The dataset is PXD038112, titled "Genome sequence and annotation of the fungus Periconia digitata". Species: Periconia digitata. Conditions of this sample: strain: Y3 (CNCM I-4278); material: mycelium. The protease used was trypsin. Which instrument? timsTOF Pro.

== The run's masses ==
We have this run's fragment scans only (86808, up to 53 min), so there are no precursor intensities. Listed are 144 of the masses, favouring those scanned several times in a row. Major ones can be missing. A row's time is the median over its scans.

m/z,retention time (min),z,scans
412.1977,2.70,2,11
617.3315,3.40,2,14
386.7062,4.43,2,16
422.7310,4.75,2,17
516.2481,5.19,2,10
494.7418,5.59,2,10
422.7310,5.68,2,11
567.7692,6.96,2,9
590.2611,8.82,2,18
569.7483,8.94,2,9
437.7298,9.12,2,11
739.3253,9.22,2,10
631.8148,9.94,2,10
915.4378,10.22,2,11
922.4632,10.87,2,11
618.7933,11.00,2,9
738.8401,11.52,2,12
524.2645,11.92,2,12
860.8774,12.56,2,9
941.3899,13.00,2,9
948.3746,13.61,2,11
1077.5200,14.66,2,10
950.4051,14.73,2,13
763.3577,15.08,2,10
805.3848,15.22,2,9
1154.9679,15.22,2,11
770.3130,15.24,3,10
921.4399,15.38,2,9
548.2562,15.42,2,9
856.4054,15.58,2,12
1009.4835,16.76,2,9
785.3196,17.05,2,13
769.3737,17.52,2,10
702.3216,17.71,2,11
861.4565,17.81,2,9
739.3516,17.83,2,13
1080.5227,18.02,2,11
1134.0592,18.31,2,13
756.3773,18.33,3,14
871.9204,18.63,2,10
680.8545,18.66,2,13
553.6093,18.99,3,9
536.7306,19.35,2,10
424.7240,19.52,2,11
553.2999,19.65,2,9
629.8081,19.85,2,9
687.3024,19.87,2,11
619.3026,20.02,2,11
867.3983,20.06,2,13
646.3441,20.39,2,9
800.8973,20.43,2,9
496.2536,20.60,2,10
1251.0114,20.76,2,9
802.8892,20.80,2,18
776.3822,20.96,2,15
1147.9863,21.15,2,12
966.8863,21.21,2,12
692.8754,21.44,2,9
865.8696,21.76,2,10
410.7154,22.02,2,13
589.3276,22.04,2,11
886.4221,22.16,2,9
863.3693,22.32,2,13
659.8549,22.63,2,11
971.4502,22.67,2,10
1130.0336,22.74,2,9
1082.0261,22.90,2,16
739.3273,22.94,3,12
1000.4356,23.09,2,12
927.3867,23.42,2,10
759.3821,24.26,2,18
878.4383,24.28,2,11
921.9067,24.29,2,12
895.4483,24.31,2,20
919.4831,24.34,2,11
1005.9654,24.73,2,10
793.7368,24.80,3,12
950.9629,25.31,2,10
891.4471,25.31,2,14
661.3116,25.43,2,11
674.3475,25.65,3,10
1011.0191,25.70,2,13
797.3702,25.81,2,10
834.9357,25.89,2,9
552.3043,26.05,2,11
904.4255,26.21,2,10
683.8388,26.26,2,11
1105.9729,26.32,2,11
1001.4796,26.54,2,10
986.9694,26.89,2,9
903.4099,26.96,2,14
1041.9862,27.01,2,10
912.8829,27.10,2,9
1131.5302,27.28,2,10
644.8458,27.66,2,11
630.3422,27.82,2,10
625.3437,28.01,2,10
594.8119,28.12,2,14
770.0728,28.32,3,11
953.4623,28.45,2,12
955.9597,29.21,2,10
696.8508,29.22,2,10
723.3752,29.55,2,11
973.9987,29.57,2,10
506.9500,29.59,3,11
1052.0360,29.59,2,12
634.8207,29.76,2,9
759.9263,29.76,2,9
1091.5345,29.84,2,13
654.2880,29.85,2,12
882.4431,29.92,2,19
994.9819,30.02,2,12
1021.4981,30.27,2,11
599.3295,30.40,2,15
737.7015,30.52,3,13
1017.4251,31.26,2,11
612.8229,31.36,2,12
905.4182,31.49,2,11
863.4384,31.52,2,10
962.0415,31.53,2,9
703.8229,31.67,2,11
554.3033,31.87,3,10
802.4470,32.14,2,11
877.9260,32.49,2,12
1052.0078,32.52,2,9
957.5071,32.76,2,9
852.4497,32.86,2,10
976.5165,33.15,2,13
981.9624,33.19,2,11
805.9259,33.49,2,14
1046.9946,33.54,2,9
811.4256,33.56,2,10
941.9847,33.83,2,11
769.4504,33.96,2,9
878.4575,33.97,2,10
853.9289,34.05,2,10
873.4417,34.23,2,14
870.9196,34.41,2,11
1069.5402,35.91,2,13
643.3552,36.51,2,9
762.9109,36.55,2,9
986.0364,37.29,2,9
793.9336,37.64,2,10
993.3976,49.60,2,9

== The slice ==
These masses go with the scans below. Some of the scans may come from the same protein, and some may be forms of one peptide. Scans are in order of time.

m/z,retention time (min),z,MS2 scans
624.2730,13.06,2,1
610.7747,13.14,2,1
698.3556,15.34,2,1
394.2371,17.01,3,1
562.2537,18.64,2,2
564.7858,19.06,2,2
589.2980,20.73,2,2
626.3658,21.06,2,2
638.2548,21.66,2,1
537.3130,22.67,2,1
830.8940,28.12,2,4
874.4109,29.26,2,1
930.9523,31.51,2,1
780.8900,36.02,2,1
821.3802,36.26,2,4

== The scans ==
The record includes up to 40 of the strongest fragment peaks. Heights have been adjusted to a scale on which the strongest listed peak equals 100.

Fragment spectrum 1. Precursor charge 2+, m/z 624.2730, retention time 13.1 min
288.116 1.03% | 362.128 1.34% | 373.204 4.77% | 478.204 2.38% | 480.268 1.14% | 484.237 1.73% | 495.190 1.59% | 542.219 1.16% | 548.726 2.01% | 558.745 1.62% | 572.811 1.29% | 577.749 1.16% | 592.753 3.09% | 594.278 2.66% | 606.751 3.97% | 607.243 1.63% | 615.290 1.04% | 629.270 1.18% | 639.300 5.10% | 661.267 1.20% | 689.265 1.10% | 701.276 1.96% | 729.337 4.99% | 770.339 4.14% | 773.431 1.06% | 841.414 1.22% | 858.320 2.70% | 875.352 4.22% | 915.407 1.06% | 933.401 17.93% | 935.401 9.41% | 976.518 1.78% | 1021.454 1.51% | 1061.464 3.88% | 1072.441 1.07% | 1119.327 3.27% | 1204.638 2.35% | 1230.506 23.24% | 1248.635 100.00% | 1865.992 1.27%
Sequences that fit:
  WQYMHEPEK (high)
Fragment ions: 373.204 [y3+], 478.204 [b3+], 484.237 [y4-H2O+], 542.219 [b8-H2O++], 639.300 [y5+], 770.339 [y6+], 858.320 [b6-NH3+], 875.352 [b6+], 915.407 [y7-H2O+], 933.401 [y7+], 1061.464 [y8+]

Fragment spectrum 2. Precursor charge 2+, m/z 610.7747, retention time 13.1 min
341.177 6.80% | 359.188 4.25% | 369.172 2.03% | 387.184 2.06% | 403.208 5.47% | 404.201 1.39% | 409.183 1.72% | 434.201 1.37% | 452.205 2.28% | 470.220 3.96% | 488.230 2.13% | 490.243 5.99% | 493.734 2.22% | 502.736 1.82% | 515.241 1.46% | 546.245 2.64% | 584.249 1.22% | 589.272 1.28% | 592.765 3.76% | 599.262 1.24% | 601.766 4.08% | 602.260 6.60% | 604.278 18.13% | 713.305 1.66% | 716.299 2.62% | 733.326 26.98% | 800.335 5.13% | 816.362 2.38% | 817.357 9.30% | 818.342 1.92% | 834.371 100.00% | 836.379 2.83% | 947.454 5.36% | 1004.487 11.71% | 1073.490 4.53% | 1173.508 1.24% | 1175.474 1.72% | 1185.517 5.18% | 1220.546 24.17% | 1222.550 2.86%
Sequences that fit:
  ESGITENSPMR (high)
Fragment ions: 359.188 [a4+], 369.172 [b4-H2O+], 387.184 [b4+], 403.208 [y3+], 409.183 [y7-NH3++], 470.220 [b5-H2O+], 488.230 [b5+], 490.243 [y4+], 493.734 [y9-H2O++], 502.736 [y9++], 599.262 [b6-H2O+], 601.766 [precursor-H2O++], 602.260 [precursor-NH3++], 604.278 [y5+], 713.305 [b7-H2O+], 716.299 [y6-NH3+], 733.326 [y6+], 800.335 [b8-H2O+], 816.362 [y7-H2O+], 817.357 [y7-NH3+], 818.342 [b8+], 834.371 [y7+], 947.454 [y8+], 1004.487 [y9+], 1073.490 [y10-H2O+], 1220.546 [precursor+]

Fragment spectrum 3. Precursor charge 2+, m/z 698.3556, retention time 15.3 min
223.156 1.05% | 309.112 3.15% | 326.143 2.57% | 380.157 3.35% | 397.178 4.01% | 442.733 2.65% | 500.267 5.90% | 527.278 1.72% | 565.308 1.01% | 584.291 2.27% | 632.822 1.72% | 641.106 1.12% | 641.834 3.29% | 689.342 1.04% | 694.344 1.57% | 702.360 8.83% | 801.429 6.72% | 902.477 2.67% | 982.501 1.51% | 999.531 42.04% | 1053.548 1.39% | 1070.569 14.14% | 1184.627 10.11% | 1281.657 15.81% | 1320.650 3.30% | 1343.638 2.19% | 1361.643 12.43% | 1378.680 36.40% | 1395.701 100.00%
Sequences that fit:
  NPNAPTVHLNYR (high)
Fragment ions: 309.112 [b3-NH3+], 326.143 [b3+], 380.157 [b4-NH3+], 397.178 [b4+], 442.733 [y7-H2O++], 500.267 [y8++], 527.278 [y9-NH3++], 565.308 [y4+], 584.291 [y10-NH3++], 632.822 [y11-NH3++], 689.342 [precursor-H2O++], 694.344 [b7+], 702.360 [y5+], 801.429 [y6+], 902.477 [y7+], 982.501 [y8-NH3+], 999.531 [y8+], 1053.548 [y9-NH3+], 1070.569 [y9+], 1281.657 [y11+], 1395.701 [precursor+]

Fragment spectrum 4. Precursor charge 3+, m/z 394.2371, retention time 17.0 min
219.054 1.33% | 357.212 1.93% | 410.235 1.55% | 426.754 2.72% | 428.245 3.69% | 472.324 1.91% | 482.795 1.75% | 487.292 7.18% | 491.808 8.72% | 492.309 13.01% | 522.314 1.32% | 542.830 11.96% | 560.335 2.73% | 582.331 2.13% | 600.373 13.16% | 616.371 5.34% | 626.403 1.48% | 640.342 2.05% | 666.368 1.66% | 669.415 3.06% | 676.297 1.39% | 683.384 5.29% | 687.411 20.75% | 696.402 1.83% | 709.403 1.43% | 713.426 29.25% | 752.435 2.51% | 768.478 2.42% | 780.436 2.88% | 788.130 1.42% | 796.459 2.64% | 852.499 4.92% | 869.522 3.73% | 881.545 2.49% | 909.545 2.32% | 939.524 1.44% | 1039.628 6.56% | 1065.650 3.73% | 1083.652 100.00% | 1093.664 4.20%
Sequences that fit:
  PTLRPSGALLR (high)
Fragment ions: 357.212 [y7++], 426.754 [y8-NH3++], 472.324 [y4+], 482.795 [y9-H2O++], 491.808 [y9++], 616.371 [y6+], 696.402 [y7-NH3+], 709.403 [b7+], 713.426 [y7+], 752.435 [a8+], 780.436 [b8+], 852.499 [y8-NH3+], 869.522 [y8+], 1065.650 [y10-H2O+], 1083.652 [y10+]

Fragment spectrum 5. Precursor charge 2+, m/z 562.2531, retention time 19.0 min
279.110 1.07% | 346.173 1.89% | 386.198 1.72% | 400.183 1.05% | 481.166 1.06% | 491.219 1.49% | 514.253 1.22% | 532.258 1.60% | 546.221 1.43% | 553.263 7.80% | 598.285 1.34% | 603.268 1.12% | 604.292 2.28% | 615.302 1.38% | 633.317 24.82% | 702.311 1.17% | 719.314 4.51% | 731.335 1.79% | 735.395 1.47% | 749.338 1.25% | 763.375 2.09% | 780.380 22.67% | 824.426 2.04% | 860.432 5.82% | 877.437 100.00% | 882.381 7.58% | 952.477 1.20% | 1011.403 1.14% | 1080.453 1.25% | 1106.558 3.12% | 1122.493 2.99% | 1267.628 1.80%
Sequences that fit:
  DMPFTEQQK (fairly high)
Fragment ions: 386.198 [y3-NH3+], 514.253 [y4-H2O+], 553.263 [precursor-H2O++], 615.302 [y5-H2O+], 633.317 [y5+], 731.335 [internal PFTEQQ], 763.375 [y6-NH3+], 780.380 [y6+], 860.432 [y7-NH3+], 877.437 [y7+]

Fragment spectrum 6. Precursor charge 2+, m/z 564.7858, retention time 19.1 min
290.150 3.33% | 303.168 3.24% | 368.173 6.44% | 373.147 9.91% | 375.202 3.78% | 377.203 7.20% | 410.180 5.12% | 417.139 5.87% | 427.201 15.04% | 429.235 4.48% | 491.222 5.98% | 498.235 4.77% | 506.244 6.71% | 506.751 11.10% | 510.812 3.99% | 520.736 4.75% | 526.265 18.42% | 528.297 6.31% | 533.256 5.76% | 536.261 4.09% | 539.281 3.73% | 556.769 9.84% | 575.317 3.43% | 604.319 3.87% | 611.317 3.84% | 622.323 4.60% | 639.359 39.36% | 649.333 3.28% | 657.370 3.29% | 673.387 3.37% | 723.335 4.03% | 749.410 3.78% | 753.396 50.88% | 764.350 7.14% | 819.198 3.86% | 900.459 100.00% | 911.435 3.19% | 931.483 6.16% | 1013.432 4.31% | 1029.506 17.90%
Sequences that fit:
  VEFNLVHDR (high)
Fragment ions: 290.150 [y2+], 375.202 [internal FNL], 377.203 [y6++], 410.180 [y3-NH3+], 427.201 [y3+], 506.244 [y8-H2O++], 506.751 [y8-NH3++], 526.265 [y4+], 622.323 [y5-NH3+], 639.359 [y5+], 753.396 [y6+], 900.459 [y7+], 1029.506 [y8+]

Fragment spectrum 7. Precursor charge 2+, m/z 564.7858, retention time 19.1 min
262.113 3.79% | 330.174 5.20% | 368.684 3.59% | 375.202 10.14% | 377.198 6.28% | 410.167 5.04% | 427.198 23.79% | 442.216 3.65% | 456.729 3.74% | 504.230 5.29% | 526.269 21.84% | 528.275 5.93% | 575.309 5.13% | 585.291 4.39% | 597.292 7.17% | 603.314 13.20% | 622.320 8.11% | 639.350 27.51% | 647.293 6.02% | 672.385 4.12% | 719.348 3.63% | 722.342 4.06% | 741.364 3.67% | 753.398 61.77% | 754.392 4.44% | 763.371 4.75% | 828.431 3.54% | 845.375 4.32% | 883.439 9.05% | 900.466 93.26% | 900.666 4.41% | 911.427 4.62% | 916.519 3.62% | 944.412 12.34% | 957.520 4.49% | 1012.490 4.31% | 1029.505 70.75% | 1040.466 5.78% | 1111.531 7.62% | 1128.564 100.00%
Same precursor as scan 6 and at about the same time. The peaks in common include that scan's y3+, y4+, y5+, y6+, y6++, y7+ and y8+.
Sequences that fit:
  VEFNLVHDR (high)
Fragment ions: 368.684 [y6-NH3++], 375.202 [internal FNL], 377.198 [y6++], 427.198 [y3+], 442.216 [y7-NH3++], 526.269 [y4+], 585.291 [b5-H2O+], 603.314 [b5+], 622.320 [y5-NH3+], 639.350 [y5+], 753.398 [y6+], 883.439 [y7-NH3+], 900.466 [y7+], 1012.490 [y8-NH3+], 1029.505 [y8+], 1128.564 [precursor+]

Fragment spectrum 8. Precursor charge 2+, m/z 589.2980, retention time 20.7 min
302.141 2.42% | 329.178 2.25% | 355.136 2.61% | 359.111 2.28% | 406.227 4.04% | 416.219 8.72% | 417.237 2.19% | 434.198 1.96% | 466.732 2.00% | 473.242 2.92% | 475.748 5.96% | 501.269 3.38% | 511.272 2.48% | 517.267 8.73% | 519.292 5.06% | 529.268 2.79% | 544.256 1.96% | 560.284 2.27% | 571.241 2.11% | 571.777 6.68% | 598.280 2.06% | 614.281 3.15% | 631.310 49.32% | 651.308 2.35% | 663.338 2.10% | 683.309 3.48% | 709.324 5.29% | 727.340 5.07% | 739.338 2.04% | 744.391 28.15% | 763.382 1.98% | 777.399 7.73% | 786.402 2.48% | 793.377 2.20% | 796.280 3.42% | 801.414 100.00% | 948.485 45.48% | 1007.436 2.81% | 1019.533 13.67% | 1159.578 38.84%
Sequences that fit:
  GTAFGLNTPGSR (high)
Fragment ions: 302.141 [y3-NH3+], 329.178 [internal LNT], 416.219 [y4+], 434.198 [b5+], 517.267 [y5+], 529.268 [b6-H2O+], 614.281 [y6-NH3+], 631.310 [y6+], 744.391 [y7+], 801.414 [y8+], 948.485 [y9+]

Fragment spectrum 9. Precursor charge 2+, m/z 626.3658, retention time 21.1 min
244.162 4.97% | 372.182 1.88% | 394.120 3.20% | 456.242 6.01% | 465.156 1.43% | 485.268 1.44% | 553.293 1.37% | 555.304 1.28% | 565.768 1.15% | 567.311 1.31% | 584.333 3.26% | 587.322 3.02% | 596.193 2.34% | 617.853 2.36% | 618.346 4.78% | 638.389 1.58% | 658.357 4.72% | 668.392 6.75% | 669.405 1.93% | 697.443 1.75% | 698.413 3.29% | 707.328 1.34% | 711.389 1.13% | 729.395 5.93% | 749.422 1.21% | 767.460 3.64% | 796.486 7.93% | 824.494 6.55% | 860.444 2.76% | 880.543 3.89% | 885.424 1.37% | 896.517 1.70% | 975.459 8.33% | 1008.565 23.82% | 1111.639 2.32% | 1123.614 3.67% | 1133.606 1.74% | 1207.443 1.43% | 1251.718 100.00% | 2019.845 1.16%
Sequences that fit:
  KNELVIVPDPK (high)
Fragment ions: 244.162 [y2+], 372.182 [b3+], 456.242 [y4+], 485.268 [b4+], 555.304 [y5+], 567.311 [b5-NH3+], 584.333 [b5+], 617.853 [precursor-NH3++], 668.392 [y6+], 767.460 [y7+], 796.486 [b7+], 880.543 [y8+], 1008.565 [b9+], 1251.718 [precursor+]
Another precursor seems to contribute: DYDMAANAVAGR/2 at m/z 627.28, with 394.120 [b3+], 587.322 [y6+], 596.193 [b5+], 658.357 [y7+], 729.395 [y8+], 975.459 [y10+]

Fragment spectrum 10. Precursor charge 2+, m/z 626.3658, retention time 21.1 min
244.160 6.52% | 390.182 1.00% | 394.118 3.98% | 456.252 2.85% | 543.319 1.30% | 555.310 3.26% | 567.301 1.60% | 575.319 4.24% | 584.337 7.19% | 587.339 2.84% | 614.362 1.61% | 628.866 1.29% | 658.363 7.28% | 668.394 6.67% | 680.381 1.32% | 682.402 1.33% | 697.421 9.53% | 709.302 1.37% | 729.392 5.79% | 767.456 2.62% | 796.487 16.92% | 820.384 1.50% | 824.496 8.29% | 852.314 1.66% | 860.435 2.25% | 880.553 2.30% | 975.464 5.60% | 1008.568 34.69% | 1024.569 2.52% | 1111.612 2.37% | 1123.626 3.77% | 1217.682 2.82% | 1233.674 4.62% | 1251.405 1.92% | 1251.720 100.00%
The same precursor as scan 9 and at about the same time. Recurring here: scan 9's b5+, b7+, b9+, y5+, y6+, y7+ and y8+.
Sequences that fit:
  KNELVIVPDPK (high)
Fragment ions: 555.310 [y5+], 584.337 [b5+], 668.394 [y6+], 697.421 [b6+], 767.456 [y7+], 796.487 [b7+], 880.553 [y8+], 1008.568 [b9+], 1123.626 [y10+], 1251.720 [precursor+]
Another precursor seems to contribute: DYDMAANAVAGR/2 at m/z 627.28, with 658.363 [y7+], 729.392 [y8+], 852.314 [b8+], 860.435 [y9+], 975.464 [y10+]

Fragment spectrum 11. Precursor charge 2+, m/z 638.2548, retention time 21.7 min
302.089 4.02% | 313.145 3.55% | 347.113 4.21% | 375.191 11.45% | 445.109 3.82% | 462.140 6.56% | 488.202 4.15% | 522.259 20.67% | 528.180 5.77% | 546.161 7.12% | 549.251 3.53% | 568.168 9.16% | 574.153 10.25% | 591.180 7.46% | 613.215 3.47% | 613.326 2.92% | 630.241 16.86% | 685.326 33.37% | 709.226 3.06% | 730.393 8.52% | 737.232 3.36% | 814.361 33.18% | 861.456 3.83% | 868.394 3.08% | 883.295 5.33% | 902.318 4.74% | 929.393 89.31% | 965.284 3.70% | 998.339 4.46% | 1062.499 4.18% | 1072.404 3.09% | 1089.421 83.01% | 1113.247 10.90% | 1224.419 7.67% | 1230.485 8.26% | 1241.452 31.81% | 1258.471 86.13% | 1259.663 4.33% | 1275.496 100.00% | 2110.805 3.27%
Sequences that fit:
  WC(+57.02)DEYFNNK (high)
Fragment ions: 347.113 [b2+], 375.191 [y3+], 462.140 [b3+], 522.259 [y4+], 568.168 [internal C(+57.02)DEY], 591.180 [b4+], 685.326 [y5+], 814.361 [y6+], 883.295 [b6-H2O+], 929.393 [y7+], 998.339 [b7-NH3+], 1072.404 [y8-NH3+], 1089.421 [y8+], 1275.496 [precursor+]

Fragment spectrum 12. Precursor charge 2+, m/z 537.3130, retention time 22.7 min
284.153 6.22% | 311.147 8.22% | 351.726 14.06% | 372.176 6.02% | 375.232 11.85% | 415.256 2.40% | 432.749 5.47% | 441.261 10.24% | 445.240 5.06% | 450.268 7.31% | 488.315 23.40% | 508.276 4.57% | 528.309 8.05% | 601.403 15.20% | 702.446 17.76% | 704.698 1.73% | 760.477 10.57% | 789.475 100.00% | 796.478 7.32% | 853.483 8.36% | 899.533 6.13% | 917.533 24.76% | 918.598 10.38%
Sequences that fit:
  GVQSTLILSR (high)
Fragment ions: 351.726 [y6++], 375.232 [y3+], 450.268 [y8-H2O++], 488.315 [y4+], 528.309 [precursor-H2O++], 601.403 [y5+], 702.446 [y6+], 789.475 [y7+], 917.533 [y8+]

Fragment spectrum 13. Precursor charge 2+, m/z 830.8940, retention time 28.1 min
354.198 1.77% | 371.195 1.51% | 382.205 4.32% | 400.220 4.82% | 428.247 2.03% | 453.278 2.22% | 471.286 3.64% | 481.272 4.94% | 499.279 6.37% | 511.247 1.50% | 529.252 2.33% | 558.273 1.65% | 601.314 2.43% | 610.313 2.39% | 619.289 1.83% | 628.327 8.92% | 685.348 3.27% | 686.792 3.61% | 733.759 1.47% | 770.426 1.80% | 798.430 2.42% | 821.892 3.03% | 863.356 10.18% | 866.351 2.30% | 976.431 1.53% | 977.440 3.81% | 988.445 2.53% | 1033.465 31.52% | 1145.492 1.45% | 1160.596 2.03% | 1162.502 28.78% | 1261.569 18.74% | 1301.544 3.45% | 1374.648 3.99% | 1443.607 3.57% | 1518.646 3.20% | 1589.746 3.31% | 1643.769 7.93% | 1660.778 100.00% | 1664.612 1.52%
Sequences that fit:
  AAGSLVEGLDEEDEVK (high)
Fragment ions: 382.205 [b5-H2O+], 400.220 [b5+], 471.286 [a6+], 481.272 [b6-H2O+], 499.279 [b6+], 610.313 [b7-H2O+], 619.289 [y5+], 628.327 [b7+], 685.348 [b8+], 798.430 [b9+], 821.892 [precursor-H2O++], 863.356 [y7+], 976.431 [y8+], 1033.465 [y9+], 1162.502 [y10+], 1261.569 [y11+], 1374.648 [y12+], 1589.746 [y15+], 1660.778 [precursor+]

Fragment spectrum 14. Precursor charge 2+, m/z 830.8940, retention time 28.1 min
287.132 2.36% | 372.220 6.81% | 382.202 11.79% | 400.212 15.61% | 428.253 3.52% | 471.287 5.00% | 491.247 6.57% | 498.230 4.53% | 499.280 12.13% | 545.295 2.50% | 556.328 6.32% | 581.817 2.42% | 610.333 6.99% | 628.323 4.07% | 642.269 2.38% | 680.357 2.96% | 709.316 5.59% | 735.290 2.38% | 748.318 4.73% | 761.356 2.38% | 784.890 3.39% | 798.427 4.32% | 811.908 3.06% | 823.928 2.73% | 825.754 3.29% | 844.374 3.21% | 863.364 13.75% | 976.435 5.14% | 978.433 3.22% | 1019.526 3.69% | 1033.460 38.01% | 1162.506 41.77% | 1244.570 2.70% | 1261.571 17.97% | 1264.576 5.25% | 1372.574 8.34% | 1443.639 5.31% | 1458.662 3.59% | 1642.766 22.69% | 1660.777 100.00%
The same precursor as scan 13 and at about the same time. Recurring here: that scan's b6+, b7+, b9+, y7+, y8+, y9+, y10+ and y11+.
Sequences that fit:
  AAGSLVEGLDEEDEVK (fairly high)
Fragment ions: 287.132 [b4+], 372.220 [a5+], 382.202 [b5-H2O+], 400.212 [b5+], 471.287 [a6+], 499.280 [b6+], 628.323 [b7+], 748.318 [y6+], 798.427 [b9+], 863.364 [y7+], 976.435 [y8+], 1033.460 [y9+], 1162.506 [y10+], 1261.571 [y11+], 1660.777 [precursor+]

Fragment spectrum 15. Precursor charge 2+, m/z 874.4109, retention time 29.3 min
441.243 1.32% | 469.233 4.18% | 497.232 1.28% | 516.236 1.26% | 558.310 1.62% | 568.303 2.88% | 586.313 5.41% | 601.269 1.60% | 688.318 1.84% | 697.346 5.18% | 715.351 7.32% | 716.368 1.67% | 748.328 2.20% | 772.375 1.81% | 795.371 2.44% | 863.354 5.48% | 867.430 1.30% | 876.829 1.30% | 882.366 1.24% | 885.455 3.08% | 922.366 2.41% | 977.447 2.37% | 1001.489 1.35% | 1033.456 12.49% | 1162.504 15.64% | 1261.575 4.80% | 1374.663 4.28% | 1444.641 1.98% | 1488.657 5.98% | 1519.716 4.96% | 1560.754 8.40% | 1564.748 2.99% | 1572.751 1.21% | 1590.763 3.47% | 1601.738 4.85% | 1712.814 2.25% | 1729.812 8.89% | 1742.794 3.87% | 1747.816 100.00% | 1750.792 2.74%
Compared with scan 13, this peptide measures about 87.03 Da heavier. Shared peaks include that scan's y7+, y9+, y10+, y11+ and y12+. Shifted by that mass: that scan's b6+ to 586.313 (b7+ here), b7+ to 715.351 (b8+ here), b8+ to 772.375 (b9+ here), b9+ to 885.455 (b10+ here).
Sequences that fit:
  SAAGSLVEGLDEEDEVK (high)
Fragment ions: 469.233 [b6-H2O+], 568.303 [b7-H2O+], 586.313 [b7+], 601.269 [y5-H2O+], 697.346 [b8-H2O+], 715.351 [b8+], 748.328 [y6+], 772.375 [b9+], 795.371 [y15++], 863.354 [y7+], 885.455 [b10+], 1033.456 [y9+], 1162.504 [y10+], 1261.575 [y11+], 1374.663 [y12+], 1444.641 [y13-NH3+]

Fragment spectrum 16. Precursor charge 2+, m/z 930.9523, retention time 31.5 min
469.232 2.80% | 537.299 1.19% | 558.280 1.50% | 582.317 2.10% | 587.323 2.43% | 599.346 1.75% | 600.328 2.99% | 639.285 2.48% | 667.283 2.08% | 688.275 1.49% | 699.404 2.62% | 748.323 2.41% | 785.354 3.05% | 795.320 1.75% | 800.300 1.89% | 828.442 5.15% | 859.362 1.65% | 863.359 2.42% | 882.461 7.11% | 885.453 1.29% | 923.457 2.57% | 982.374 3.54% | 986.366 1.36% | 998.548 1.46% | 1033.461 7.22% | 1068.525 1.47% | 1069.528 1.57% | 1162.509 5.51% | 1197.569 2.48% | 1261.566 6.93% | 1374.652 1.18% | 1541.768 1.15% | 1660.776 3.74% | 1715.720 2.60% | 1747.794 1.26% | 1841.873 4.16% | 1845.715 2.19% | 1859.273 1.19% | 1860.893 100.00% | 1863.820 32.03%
Against scan 15, this peptide measures about 113.08 Da heavier. The peaks in common include that scan's y6+, y7+, y9+, y10+, y11+ and y12+. Shifted by that mass: scan 15's b7+ to 699.404 (b8+ here), b8+ to 828.442 (b9+ here), b9+ to 885.453 (b10+ here), b10+ to 998.548 (b11+ here).
Sequences that fit:
  ISAAGSLVEGLDEEDEVK (high)
Fragment ions: 469.232 [b6-H2O+], 582.317 [b7-H2O+], 600.328 [b7+], 699.404 [b8+], 748.323 [y6+], 828.442 [b9+], 863.359 [y7+], 885.453 [b10+], 998.548 [b11+], 1033.461 [y9+], 1162.509 [y10+], 1261.566 [y11+], 1374.652 [y12+], 1660.776 [y16+], 1747.794 [y17+], 1860.893 [precursor+]

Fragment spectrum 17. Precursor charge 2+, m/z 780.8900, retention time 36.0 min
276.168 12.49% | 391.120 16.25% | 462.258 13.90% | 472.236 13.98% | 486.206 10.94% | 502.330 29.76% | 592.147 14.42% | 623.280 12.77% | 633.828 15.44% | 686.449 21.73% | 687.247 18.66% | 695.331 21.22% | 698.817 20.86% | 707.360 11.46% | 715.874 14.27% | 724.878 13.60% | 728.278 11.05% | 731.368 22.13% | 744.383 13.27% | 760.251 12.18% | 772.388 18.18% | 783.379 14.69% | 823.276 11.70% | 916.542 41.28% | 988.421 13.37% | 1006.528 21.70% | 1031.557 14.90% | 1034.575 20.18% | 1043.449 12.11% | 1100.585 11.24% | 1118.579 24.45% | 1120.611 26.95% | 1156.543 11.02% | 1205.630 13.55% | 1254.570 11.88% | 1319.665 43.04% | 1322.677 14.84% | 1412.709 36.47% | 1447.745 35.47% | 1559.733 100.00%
Sequences that fit:
  (+42.01)-AQNSSDETLALLTR (high)
Fragment ions: 276.168 [y2+], 502.330 [y4+], 686.449 [y6+], 715.874 [y13-NH3++], 772.388 [precursor-NH3++], 916.542 [y8+], 988.421 [b9+], 1031.557 [y9+], 1100.585 [y10-H2O+], 1118.579 [y10+], 1205.630 [y11+], 1319.665 [y12+], 1447.745 [y13+]

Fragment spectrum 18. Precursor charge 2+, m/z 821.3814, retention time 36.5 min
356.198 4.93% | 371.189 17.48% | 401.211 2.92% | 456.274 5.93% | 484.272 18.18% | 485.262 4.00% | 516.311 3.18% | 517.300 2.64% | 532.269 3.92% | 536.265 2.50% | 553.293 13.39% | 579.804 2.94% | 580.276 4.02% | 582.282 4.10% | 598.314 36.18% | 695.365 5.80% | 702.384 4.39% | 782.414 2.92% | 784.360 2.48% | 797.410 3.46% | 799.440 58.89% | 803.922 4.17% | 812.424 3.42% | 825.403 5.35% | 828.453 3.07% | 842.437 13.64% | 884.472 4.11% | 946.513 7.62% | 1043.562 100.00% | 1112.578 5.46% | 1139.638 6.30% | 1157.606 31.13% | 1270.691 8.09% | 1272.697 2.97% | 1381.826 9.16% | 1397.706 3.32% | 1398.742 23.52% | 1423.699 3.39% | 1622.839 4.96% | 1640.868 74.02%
Sequences that fit:
  GVGGIFFDDLDETEK (low)
Fragment ions: 784.360 [y14-NH3++]
Another precursor seems to contribute: IEQLNPFPWQQLK/2 at m/z 820.94, with 516.311 [y4+], 842.437 [b7+], 946.513 [y7+], 1043.562 [y8+], 1157.606 [y9+], 1270.691 [y10+]

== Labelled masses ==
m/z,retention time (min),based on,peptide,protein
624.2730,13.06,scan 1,WQYMHEPEK,coproporphyrinogen oxidase (A0A9W4U8T4)
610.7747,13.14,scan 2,ESGITENSPMR,coproporphyrinogen oxidase (A0A9W4U8T4)
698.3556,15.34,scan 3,NPNAPTVHLNYR,coproporphyrinogen oxidase (A0A9W4U8T4)
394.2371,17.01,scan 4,PTLRPSGALLR,coproporphyrinogen oxidase (A0A9W4U8T4)
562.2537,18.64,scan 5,DMPFTEQQK,coproporphyrinogen oxidase (A0A9W4U8T4)
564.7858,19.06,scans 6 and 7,VEFNLVHDR,coproporphyrinogen oxidase (A0A9W4U8T4)
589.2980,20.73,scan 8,GTAFGLNTPGSR,coproporphyrinogen oxidase (A0A9W4U8T4)
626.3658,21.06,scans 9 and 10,KNELVIVPDPK,Roadblock/LAMTOR2 domain-containing protein (A0A9W4XH38)
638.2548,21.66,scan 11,WC(+57.02)DEYFNNK,coproporphyrinogen oxidase (A0A9W4U8T4)
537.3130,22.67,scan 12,GVQSTLILSR,Roadblock/LAMTOR2 domain-containing protein (A0A9W4XH38)
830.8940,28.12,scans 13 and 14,AAGSLVEGLDEEDEVK,Roadblock/LAMTOR2 domain-containing protein (A0A9W4XH38)
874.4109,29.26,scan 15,SAAGSLVEGLDEEDEVK,Roadblock/LAMTOR2 domain-containing protein (A0A9W4XH38)
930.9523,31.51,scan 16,ISAAGSLVEGLDEEDEVK,Roadblock/LAMTOR2 domain-containing protein (A0A9W4XH38)
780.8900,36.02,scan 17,(+42.01)-AQNSSDETLALLTR,Roadblock/LAMTOR2 domain-containing protein (A0A9W4XH38)
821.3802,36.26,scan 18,GVGGIFFDDLDETEK (only a guess),"coproporphyrinogen oxidase (A0A9W4U8T4), if the peptide is right"

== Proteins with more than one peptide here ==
- Scans 1, 2, 3, 4, 5, 6, 7, 8 and 11: 8 peptides of coproporphyrinogen oxidase (PDIGIT_LOCUS3961, A0A9W4U8T4). These scans cover residues 2-12, 112-122, 223-234, 291-299, 349-357, 368-388 and 402-410 of its 428 residues. Scan 18 may belong here too.
- Scans 9, 10, 12, 13, 14, 15, 16 and 17: 6 peptides of Roadblock/LAMTOR2 domain-containing protein (PDIGIT_LOCUS1338, A0A9W4XH38). These scans cover residues 2-15, 21-30, 88-105 and 113-123 of its 135 residues.